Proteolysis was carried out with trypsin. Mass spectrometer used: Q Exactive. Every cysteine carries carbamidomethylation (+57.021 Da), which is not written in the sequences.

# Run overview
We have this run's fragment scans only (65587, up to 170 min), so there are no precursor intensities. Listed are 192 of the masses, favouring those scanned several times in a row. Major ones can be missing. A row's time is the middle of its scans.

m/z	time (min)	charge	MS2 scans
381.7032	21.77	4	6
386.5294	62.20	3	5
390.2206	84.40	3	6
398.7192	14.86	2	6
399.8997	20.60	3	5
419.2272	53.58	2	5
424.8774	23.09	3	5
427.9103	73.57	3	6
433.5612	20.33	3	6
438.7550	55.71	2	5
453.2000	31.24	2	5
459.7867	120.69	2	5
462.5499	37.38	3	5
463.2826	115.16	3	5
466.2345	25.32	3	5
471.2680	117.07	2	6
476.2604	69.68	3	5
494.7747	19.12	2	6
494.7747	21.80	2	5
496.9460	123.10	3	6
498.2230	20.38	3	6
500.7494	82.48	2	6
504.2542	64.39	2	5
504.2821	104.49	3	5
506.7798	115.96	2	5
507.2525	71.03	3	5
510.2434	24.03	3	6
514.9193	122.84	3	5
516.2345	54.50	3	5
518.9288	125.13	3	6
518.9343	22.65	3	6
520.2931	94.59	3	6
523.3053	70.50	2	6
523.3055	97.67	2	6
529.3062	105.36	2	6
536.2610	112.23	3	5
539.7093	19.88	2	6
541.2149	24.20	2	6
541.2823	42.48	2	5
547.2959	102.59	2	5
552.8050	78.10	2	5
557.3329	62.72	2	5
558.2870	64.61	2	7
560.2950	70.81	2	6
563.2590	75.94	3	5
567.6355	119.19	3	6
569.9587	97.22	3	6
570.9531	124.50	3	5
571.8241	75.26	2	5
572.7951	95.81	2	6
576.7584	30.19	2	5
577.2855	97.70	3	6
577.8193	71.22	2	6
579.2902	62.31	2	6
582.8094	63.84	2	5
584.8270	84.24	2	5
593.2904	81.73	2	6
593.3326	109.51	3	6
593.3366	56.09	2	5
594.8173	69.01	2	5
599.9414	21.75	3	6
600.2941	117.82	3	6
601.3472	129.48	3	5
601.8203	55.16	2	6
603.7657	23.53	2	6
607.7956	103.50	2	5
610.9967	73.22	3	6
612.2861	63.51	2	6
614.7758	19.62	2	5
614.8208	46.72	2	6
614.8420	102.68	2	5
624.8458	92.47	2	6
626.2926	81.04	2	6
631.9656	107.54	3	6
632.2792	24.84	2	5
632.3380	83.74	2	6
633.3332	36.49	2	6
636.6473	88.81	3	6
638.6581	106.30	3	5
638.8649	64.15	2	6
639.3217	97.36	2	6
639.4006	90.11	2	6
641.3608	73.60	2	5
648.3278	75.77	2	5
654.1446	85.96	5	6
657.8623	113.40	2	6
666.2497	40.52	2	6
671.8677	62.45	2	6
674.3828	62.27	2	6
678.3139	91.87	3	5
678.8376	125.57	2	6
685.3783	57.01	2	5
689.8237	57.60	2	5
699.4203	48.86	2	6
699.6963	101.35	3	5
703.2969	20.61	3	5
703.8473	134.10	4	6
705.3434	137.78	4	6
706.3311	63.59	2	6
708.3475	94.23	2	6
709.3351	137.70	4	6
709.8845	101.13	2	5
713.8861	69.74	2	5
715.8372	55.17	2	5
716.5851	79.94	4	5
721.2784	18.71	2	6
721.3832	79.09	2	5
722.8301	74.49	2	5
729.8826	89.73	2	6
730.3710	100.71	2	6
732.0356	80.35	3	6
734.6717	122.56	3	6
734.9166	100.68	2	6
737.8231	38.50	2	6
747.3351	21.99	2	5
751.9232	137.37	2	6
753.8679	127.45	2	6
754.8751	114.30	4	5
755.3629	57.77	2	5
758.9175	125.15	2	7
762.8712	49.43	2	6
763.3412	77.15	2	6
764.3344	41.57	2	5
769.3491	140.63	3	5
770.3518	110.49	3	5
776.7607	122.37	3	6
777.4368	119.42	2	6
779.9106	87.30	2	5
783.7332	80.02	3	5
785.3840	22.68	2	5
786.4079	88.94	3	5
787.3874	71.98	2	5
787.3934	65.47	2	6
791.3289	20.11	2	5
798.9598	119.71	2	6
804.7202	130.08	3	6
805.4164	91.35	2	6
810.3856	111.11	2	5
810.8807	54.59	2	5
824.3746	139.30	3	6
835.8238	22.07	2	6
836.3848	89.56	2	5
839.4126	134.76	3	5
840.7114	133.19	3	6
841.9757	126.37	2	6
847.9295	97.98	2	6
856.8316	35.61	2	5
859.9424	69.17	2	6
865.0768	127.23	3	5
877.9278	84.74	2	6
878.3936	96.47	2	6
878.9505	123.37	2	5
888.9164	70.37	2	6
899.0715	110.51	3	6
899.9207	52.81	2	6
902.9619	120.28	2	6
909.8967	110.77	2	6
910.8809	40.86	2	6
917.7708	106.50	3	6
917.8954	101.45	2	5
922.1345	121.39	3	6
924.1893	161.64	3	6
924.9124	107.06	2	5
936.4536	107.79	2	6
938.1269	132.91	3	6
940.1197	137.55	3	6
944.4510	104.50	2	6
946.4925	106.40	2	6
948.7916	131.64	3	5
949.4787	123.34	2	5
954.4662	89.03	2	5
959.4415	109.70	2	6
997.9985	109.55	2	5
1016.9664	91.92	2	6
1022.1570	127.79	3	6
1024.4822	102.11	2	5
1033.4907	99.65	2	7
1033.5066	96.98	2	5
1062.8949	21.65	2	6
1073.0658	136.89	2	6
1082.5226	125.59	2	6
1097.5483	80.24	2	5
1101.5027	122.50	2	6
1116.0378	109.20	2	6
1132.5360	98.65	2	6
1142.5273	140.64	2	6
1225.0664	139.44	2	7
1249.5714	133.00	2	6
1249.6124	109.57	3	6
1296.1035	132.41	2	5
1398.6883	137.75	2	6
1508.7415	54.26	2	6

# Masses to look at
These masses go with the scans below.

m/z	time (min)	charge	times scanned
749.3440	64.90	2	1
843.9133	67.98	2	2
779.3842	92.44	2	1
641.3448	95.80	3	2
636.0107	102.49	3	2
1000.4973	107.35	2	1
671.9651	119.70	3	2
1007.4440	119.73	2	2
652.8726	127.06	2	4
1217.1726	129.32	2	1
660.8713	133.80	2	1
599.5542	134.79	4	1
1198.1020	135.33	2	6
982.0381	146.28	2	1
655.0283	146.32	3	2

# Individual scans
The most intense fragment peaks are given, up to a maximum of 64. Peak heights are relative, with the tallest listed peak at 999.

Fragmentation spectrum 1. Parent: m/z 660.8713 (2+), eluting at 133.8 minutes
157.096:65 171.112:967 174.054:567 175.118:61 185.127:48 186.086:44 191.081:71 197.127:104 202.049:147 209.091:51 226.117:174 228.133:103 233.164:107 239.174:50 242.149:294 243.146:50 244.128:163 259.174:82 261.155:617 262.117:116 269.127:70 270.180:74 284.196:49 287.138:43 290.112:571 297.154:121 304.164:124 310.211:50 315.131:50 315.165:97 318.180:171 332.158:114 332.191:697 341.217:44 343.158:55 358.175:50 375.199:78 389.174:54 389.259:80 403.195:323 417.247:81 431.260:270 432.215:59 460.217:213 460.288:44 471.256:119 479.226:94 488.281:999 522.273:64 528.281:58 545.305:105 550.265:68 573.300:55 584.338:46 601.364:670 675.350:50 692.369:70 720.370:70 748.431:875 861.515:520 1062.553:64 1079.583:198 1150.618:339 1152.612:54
Proposed peptides:
* GLAW[+31.9898]LFLGVANK (0.90)
Peak labels:
157.096,internal GV
171.112,b2
185.127,internal LA
186.086,internal AN
228.133,internal GVA
242.149,b3
243.146,y2-H2O
244.128,y2-NH3
261.155,y2
262.117,internal AW[+31.9898]-CO
270.180,internal LGV
290.112,internal AW[+31.9898]
304.164,internal W[+31.9898]L-CO
315.165,y3-NH3
318.180,internal FLG
332.158,internal W[+31.9898]L
332.191,y3
341.217,internal LGVA
403.195,internal LAW[+31.9898]
417.247,internal FLGV
431.260,y4
460.217,b4
471.256,y5-NH3
479.226,internal W[+31.9898]LF
488.281,y5
545.305,a5
550.265,internal AW[+31.9898]LF
573.300,b5
584.338,y6-NH3
601.364,y6
692.369,a6
720.370,b6
748.431,y7
861.515,y8
1062.553,y9-NH3
1079.583,y9
1150.618,y10

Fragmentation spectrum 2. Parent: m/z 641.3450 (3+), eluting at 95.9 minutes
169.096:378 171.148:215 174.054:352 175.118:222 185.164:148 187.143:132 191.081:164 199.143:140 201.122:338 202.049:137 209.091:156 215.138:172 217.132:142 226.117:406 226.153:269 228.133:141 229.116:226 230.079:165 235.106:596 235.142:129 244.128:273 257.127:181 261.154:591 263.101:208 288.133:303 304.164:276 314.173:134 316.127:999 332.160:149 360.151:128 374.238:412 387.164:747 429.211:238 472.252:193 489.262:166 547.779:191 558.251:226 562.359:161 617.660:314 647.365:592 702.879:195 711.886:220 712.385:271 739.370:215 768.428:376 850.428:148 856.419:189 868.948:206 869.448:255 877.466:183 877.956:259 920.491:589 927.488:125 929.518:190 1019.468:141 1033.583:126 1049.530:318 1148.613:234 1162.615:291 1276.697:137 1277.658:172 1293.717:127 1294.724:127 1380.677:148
Proposed peptides:
* APW[+31.9898]IEPLRGPNGLDLNK (0.90)
Peak labels:
169.096,b2
244.128,y2-NH3
261.154,y2
374.238,y3
387.164,b3
429.211,internal PW[+31.9898]I
489.262,y4
558.251,internal PW[+31.9898]IE
617.660,y16+++
647.365,y12++
702.879,y13-H2O++
711.886,y13++
712.385,y13++ isotope
768.428,y14++
868.948,y15-NH3++
869.448,y15-NH3++ isotope
877.466,y15++
927.488,y9
1276.697,y12-NH3
1293.717,y12
1294.724,y12 isotope

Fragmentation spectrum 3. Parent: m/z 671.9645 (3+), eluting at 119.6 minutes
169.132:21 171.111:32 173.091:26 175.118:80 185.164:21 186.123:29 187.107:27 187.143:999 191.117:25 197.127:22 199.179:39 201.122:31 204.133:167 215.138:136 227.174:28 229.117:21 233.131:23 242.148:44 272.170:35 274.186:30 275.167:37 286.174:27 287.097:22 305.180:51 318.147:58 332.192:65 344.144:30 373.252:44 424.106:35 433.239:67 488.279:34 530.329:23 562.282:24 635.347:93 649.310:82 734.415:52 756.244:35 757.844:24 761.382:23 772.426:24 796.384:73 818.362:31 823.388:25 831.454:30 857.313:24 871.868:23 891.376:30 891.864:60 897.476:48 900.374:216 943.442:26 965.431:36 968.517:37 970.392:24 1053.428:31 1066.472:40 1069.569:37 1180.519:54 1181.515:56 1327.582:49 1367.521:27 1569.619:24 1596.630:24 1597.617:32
Proposed peptides: unassigned

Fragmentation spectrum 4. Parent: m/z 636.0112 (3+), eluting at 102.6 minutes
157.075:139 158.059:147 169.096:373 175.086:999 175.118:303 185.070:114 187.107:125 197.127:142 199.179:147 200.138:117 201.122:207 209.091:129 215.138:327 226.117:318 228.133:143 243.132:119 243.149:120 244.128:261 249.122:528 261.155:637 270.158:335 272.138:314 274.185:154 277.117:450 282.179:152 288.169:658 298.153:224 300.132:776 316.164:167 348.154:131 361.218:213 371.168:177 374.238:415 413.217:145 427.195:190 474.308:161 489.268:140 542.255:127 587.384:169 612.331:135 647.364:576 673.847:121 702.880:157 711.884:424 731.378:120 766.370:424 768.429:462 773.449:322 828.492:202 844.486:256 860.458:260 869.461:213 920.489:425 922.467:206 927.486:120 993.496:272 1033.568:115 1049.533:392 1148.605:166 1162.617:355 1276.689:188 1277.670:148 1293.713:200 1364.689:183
Against scan 2, this peptide measures about 16.00 Da lighter. Shared peaks include scan 2's y2, y3, y4, y9, y12, y12++, y13++ and y14++. Moved by the same mass, divided by the ion's charge: that scan's b3 to 371.168, y15++ to 869.461, y16+++ to 612.331.
Proposed peptides:
* APW[+15.9949]IEPLRGPNGLDLNK (0.90)
Peak labels:
169.096,b2
244.128,y2-NH3
261.155,y2
371.168,b3
374.238,y3
413.217,internal PW[+15.9949]I
489.268,y4
542.255,internal PW[+15.9949]IE
612.331,y16+++
647.364,y12++
702.880,y13-H2O++
711.884,y13++
768.429,y14++
860.458,y15-H2O++
869.461,y15++
927.486,y9
1276.689,y12-NH3
1293.713,y12

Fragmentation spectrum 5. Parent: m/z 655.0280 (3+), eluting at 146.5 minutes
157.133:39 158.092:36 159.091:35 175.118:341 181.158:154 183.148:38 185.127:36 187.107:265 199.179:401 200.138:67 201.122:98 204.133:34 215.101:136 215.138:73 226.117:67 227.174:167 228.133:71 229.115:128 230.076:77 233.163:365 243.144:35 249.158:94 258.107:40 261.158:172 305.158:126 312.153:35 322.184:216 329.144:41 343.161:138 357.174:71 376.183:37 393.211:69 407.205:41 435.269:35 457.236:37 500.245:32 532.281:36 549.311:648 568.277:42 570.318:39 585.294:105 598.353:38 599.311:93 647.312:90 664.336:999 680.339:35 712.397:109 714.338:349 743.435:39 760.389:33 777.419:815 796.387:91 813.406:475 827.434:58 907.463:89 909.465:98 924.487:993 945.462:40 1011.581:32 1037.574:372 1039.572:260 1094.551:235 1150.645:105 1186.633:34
Proposed peptides:
* DVNKQEVLLFIDNIFR (0.99)
Peak labels:
158.092,y1-NH3
175.118,y1
187.107,a2
199.179,internal LL-CO
200.138,internal NI-CO
201.122,internal EV-CO
215.101,b2
227.174,internal LL
228.133,internal NI
229.115,internal EV
230.076,internal DN
233.163,internal LF-CO
243.144,internal NK
258.107,internal QE
261.158,internal LF
305.158,y2-NH3
322.184,y2
329.144,b3
343.161,internal IDN
357.174,internal QEV
376.183,internal FID
407.205,b7++
435.269,y3
457.236,b4
500.245,internal NKQE
532.281,y4-NH3
549.311,y4
585.294,b5
647.312,y5-NH3
664.336,y5
714.338,b6
760.389,y6-NH3
777.419,y6
796.387,b7-NH3
813.406,b7
907.463,y7-NH3
909.465,b8-NH3
924.487,y7
1011.581,a9
1037.574,y8
1039.572,b9
1150.645,y9
1186.633,b10

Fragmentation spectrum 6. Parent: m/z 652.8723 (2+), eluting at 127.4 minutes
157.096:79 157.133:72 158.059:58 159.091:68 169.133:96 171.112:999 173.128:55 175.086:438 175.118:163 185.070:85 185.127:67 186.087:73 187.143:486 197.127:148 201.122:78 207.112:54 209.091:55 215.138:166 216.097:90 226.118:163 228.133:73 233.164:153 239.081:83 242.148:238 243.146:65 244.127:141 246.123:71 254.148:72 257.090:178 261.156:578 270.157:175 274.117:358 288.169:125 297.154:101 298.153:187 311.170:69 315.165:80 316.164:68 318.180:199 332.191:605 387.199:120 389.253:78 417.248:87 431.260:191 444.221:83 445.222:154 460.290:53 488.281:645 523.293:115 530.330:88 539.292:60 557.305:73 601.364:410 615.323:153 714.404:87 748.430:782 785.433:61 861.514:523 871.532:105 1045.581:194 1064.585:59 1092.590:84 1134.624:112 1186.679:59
Compared with scan 1, this peptide measures about 16.00 Da lighter. Recurring here: scan 1's b3, y2, y3, y4, y5, y6, y7 and y8. Shifted by that mass: that scan's b4 to 444.221, b5 to 557.305, y10 to 1134.624.
Proposed peptides:
* GLAW[+15.9949]LFLGVANK (0.90)
Peak labels:
157.096,internal GV
157.133,internal LA-CO
159.091,imm(W)
171.112,b2
185.127,internal LA
186.087,internal AN
228.133,internal GVA
242.148,b3
244.127,y2-NH3
246.123,internal AW[+15.9949]-CO
261.156,y2
274.117,internal AW[+15.9949]
288.169,internal W[+15.9949]L-CO
315.165,y3-NH3
316.164,internal W[+15.9949]L
318.180,internal FLG
332.191,y3
387.199,internal LAW[+15.9949]
417.248,internal FLGV
431.260,y4
444.221,b4
488.281,y5
539.292,b5-H2O
557.305,b5
601.364,y6
748.430,y7
861.514,y8
1134.624,y10

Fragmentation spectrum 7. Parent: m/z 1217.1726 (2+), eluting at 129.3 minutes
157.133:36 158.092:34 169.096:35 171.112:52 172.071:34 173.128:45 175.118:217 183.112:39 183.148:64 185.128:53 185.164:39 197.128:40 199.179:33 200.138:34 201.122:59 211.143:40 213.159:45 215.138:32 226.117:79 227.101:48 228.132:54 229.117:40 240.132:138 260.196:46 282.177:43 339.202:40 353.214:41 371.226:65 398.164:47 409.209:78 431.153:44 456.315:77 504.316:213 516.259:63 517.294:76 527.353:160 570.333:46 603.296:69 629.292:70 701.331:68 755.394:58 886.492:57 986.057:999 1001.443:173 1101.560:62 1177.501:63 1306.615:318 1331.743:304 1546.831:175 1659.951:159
Proposed peptides:
* EKLDSTVISQPAIYVASLAAVEK as its M+1 isotope (0.60)
Peak labels:
240.132,b2-H2O
282.177,internal PAI
353.214,b3-H2O
371.226,b3
517.294,y5
755.394,b7-H2O
886.492,b8
1101.560,b10
1331.743,y13
1546.831,y15

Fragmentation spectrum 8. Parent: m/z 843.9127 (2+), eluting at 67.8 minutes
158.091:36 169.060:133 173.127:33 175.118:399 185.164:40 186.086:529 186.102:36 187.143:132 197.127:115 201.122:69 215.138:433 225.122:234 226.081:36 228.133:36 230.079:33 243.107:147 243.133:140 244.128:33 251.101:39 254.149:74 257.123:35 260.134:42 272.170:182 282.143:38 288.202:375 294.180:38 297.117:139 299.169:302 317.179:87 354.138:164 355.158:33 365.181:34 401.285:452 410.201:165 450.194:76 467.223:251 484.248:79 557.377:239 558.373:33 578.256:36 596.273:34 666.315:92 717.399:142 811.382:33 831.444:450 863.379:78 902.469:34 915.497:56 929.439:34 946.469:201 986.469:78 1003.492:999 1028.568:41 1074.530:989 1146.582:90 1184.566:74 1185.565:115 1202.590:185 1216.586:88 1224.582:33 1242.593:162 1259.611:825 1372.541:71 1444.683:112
Proposed peptides:
* ELGQGQAGDNCGVLLR (0.99)
Peak labels:
158.091,y1-NH3
175.118,y1
186.086,internal GQ
215.138,a2
225.122,b2-H2O
243.107,internal GQG
243.133,b2
257.123,internal GQA
282.143,b3-H2O
288.202,y2
299.169,internal LGQ
401.285,y3
410.201,b4-H2O
467.223,b5-H2O
557.377,y5
666.315,b7-H2O
717.399,y6
831.444,y7
929.439,y8-NH3
946.469,y8
986.469,y9-NH3
1003.492,y9
1074.530,y10
1184.566,y11-H2O
1185.565,y11-NH3
1202.590,y11
1242.593,y12-NH3
1259.611,y12
1444.683,y14

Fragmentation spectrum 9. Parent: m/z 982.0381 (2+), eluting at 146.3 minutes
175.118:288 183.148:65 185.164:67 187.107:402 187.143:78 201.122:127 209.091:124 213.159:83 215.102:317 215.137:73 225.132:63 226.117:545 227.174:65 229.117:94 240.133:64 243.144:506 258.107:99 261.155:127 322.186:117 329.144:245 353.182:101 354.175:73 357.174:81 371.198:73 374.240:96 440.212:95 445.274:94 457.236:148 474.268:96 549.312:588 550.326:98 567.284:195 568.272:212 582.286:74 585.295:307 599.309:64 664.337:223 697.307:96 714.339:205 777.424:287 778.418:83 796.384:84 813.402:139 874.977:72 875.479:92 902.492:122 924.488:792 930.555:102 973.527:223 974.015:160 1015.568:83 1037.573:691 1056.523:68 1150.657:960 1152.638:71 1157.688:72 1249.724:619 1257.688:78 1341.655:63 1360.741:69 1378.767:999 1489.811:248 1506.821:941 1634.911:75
Same neutral mass as scan 5, in a different charge state and at about the same time. The peaks in common include scan 5's y1, y2, y4, y5, y6, y7, y8 and y9.
Proposed peptides:
* DVNKQEVLLFIDNIFR (0.99)
Peak labels:
175.118,y1
185.164,internal VL-CO
187.107,a2
201.122,internal EV-CO
213.159,internal VL
215.102,b2
227.174,internal LL
229.117,internal EV
243.144,internal NK
258.107,internal QE
322.186,y2
329.144,b3
357.174,internal QEV
374.240,internal LLF
440.212,b4-NH3
457.236,b4
549.312,y4
567.284,b5-H2O
568.272,b5-NH3
585.295,b5
664.337,y5
697.307,b6-NH3
714.339,b6
777.424,y6
796.384,b7-NH3
813.402,b7
874.977,y14++
875.479,y14++ isotope
924.488,y7
973.527,precursor-NH3++
1037.573,y8
1150.657,y9
1249.724,y10
1378.767,y11
1506.821,y12
1634.911,y13

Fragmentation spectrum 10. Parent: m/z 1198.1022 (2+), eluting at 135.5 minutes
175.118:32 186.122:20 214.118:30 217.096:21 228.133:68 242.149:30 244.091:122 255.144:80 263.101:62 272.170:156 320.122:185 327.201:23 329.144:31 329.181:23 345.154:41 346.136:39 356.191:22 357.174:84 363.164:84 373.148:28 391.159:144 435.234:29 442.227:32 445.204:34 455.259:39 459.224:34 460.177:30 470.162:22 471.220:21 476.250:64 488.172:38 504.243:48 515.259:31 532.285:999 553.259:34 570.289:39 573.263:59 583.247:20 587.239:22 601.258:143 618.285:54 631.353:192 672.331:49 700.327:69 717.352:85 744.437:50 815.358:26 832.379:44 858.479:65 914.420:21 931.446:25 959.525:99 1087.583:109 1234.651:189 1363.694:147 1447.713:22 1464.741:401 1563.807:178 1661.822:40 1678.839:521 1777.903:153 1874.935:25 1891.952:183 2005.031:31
Proposed peptides:
* FDGALNVDVTEFQTNLVPYPR (0.99)
Peak labels:
175.118,y1
186.122,internal NV-CO
214.118,internal NV
228.133,internal LN
242.149,internal GAL
244.091,internal DGA
255.144,y2-NH3
263.101,b2
272.170,y2
320.122,b3
327.201,internal LNV
329.144,internal NVD
329.181,internal TNL
356.191,internal GALN
357.174,internal DGAL
363.164,a4
373.148,b4-H2O
391.159,b4
435.234,y3
442.227,internal LNVD
476.250,a5
504.243,b5
515.259,y4-NH3
532.285,y4
601.258,b6-NH3
618.285,b6
631.353,y5
700.327,b7-NH3
717.352,b7
744.437,y6
815.358,b8-NH3
832.379,b8
858.479,y7
914.420,b9-NH3
931.446,b9
959.525,y8
1087.583,y9
1234.651,y10
1363.694,y11
1447.713,y12-NH3
1464.741,y12
1563.807,y13
1661.822,y14-NH3
1678.839,y14
1777.903,y15
1891.952,y16
2005.031,y17

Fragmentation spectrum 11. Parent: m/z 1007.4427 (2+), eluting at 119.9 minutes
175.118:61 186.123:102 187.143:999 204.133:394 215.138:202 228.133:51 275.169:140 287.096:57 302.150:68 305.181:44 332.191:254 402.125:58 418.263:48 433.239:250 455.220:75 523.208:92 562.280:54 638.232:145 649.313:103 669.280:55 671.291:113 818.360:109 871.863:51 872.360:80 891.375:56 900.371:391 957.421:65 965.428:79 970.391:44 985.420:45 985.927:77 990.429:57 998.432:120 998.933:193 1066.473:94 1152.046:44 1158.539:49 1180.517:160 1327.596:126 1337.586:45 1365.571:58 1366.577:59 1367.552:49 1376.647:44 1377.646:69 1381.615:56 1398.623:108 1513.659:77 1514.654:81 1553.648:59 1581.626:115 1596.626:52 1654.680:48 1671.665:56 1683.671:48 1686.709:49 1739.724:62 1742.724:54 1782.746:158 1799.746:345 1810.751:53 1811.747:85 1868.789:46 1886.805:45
Proposed peptides: unassigned

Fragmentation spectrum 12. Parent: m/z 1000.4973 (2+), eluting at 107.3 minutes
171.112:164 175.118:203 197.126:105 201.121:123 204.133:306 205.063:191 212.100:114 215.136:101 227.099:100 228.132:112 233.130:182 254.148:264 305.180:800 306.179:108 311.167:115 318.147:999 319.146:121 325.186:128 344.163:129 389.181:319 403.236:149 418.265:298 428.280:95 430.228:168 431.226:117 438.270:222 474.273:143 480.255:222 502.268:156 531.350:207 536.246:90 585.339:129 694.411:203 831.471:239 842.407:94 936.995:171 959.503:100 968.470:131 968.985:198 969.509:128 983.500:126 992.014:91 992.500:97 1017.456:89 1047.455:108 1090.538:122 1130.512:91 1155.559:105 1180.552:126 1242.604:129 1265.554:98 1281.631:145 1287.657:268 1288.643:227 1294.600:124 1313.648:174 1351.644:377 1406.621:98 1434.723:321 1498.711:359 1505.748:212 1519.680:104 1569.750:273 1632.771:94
Proposed peptides:
* LAMIAFGGMM[+15.9949]QHYLLTGK as its M+2 isotope (0.45)
* LAMIAFGGM[+15.9949]MQHYLLTGK as its M+2 isotope (0.45)
Peak labels under the best match:
204.133,y2
305.180,y3
418.265,y4
531.350,y5
694.411,y6
831.471,y7
1351.644,y12
1434.723,y13-CH4SO
1498.711,y13
1505.748,y14-CH4SO
1569.750,y14

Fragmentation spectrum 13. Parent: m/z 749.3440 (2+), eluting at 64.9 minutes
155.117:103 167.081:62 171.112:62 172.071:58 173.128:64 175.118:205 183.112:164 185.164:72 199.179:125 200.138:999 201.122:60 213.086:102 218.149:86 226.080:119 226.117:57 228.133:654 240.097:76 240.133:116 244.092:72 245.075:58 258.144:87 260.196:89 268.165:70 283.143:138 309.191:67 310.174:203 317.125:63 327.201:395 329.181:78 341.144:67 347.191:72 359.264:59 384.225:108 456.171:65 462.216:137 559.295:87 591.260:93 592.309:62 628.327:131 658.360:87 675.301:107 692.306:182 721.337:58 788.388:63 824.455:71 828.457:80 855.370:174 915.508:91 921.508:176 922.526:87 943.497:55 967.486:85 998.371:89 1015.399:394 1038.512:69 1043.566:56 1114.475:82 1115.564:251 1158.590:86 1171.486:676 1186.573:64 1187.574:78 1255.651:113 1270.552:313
Proposed peptides:
* NLVGVCYTEDEAK (0.99)
Peak labels:
200.138,a2
201.122,y2-NH3
218.149,y2
228.133,b2
245.075,internal ED
309.191,b3-H2O
310.174,b3-NH3
317.125,internal GVC
327.201,b3
329.181,y3-H2O
347.191,y3
384.225,b4
462.216,y4
591.260,y5
692.306,y6
855.370,y7
998.371,y8-NH3
1015.399,y8
1114.475,y9
1171.486,y10
1270.552,y11

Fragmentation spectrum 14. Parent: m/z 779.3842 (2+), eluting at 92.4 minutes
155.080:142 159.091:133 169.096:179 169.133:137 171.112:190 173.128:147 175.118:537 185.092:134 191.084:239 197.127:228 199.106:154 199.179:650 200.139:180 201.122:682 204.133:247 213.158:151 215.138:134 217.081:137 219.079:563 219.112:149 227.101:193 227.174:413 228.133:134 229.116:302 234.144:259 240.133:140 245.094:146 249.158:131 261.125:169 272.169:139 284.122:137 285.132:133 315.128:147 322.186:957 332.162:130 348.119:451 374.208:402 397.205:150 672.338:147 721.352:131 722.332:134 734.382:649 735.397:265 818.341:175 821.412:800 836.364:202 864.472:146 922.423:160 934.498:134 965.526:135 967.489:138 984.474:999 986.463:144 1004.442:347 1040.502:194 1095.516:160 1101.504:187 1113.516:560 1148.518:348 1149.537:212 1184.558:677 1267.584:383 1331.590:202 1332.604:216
Proposed peptides:
* LIM[+15.9949]AEYSPVTDFR (0.99)
Peak labels:
169.133,internal PV-CO
173.128,internal VT-CO
175.118,y1
185.092,internal SP
191.084,internal M[+15.9949]A-CO
197.127,internal PV
199.179,a2
201.122,internal VT
217.081,internal TD
219.079,internal M[+15.9949]A
227.174,b2
261.125,internal IM[+15.9949]
322.186,y2
332.162,internal IM[+15.9949]A
348.119,internal M[+15.9949]AE
374.208,b3
734.382,y6
821.412,y7
984.474,y8
1095.516,y9-H2O
1113.516,y9
1184.558,y10
1267.584,y11-CH4SO
1331.590,y11
1332.604,y11 isotope

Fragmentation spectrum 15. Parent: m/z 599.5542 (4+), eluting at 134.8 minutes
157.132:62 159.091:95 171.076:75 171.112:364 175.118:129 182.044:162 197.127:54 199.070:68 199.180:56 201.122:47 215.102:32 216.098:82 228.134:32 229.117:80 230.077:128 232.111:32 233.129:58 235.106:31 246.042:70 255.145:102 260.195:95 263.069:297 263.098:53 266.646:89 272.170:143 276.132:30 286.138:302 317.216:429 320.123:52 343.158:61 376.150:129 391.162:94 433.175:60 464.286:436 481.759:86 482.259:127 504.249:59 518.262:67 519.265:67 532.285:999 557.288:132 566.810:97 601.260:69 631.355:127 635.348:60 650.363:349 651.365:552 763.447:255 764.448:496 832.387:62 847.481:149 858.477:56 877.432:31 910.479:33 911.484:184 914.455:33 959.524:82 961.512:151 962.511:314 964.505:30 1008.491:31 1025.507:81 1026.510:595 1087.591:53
Proposed peptides:
* FDGALNVDISEFQTNLVPYPR (0.85)
Peak labels:
175.118,y1
235.106,a2
255.145,y2-NH3
263.098,b2
266.646,y4++
272.170,y2
320.123,b3
391.162,b4
504.249,b5
532.285,y4
601.260,b6-NH3
631.355,y5
832.387,b8
858.477,y7
959.524,y8
1087.591,y9

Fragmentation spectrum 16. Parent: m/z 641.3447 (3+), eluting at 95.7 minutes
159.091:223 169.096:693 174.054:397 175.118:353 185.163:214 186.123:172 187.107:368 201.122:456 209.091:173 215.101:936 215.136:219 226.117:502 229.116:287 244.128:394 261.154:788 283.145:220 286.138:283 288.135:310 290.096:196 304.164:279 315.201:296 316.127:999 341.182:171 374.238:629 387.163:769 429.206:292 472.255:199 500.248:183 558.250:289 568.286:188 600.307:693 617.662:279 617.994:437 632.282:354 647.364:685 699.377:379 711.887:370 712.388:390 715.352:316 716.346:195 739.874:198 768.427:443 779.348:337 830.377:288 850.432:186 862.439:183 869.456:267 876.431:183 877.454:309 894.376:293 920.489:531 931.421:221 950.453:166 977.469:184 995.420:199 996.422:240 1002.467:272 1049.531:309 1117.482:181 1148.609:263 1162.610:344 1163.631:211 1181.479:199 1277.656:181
Proposed peptides:
* APW[+31.9898]IEPLRGPNGLDLNK (0.40)
Peak labels:
159.091,imm(W)
169.096,b2
244.128,y2-NH3
261.154,y2
286.138,internal GLD
374.238,y3
387.163,b3
472.255,a4
500.248,b4
558.250,internal PW[+31.9898]IE
617.662,y16+++
617.994,y16+++ isotope
647.364,y12++
711.887,y13++
712.388,y13++ isotope
768.427,y14++
877.454,y15++

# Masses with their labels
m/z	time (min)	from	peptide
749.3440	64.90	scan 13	NLVGVCYTEDEAK
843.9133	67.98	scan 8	ELGQGQAGDNCGVLLR
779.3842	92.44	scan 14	LIM[+15.9949]AEYSPVTDFR
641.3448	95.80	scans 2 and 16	APW[+31.9898]IEPLRGPNGLDLNK
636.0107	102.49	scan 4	APW[+15.9949]IEPLRGPNGLDLNK
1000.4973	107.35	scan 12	LAMIAFGGMM[+15.9949]QHYLLTGK as its M+2 isotope (site uncertain)
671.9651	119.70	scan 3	unlabelled
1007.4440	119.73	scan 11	unlabelled
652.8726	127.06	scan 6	GLAW[+15.9949]LFLGVANK
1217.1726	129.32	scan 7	EKLDSTVISQPAIYVASLAAVEK as its M+1 isotope (uncertain)
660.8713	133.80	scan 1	GLAW[+31.9898]LFLGVANK
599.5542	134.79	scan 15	FDGALNVDISEFQTNLVPYPR
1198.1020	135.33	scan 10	FDGALNVDVTEFQTNLVPYPR
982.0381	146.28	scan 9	DVNKQEVLLFIDNIFR
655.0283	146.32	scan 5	DVNKQEVLLFIDNIFR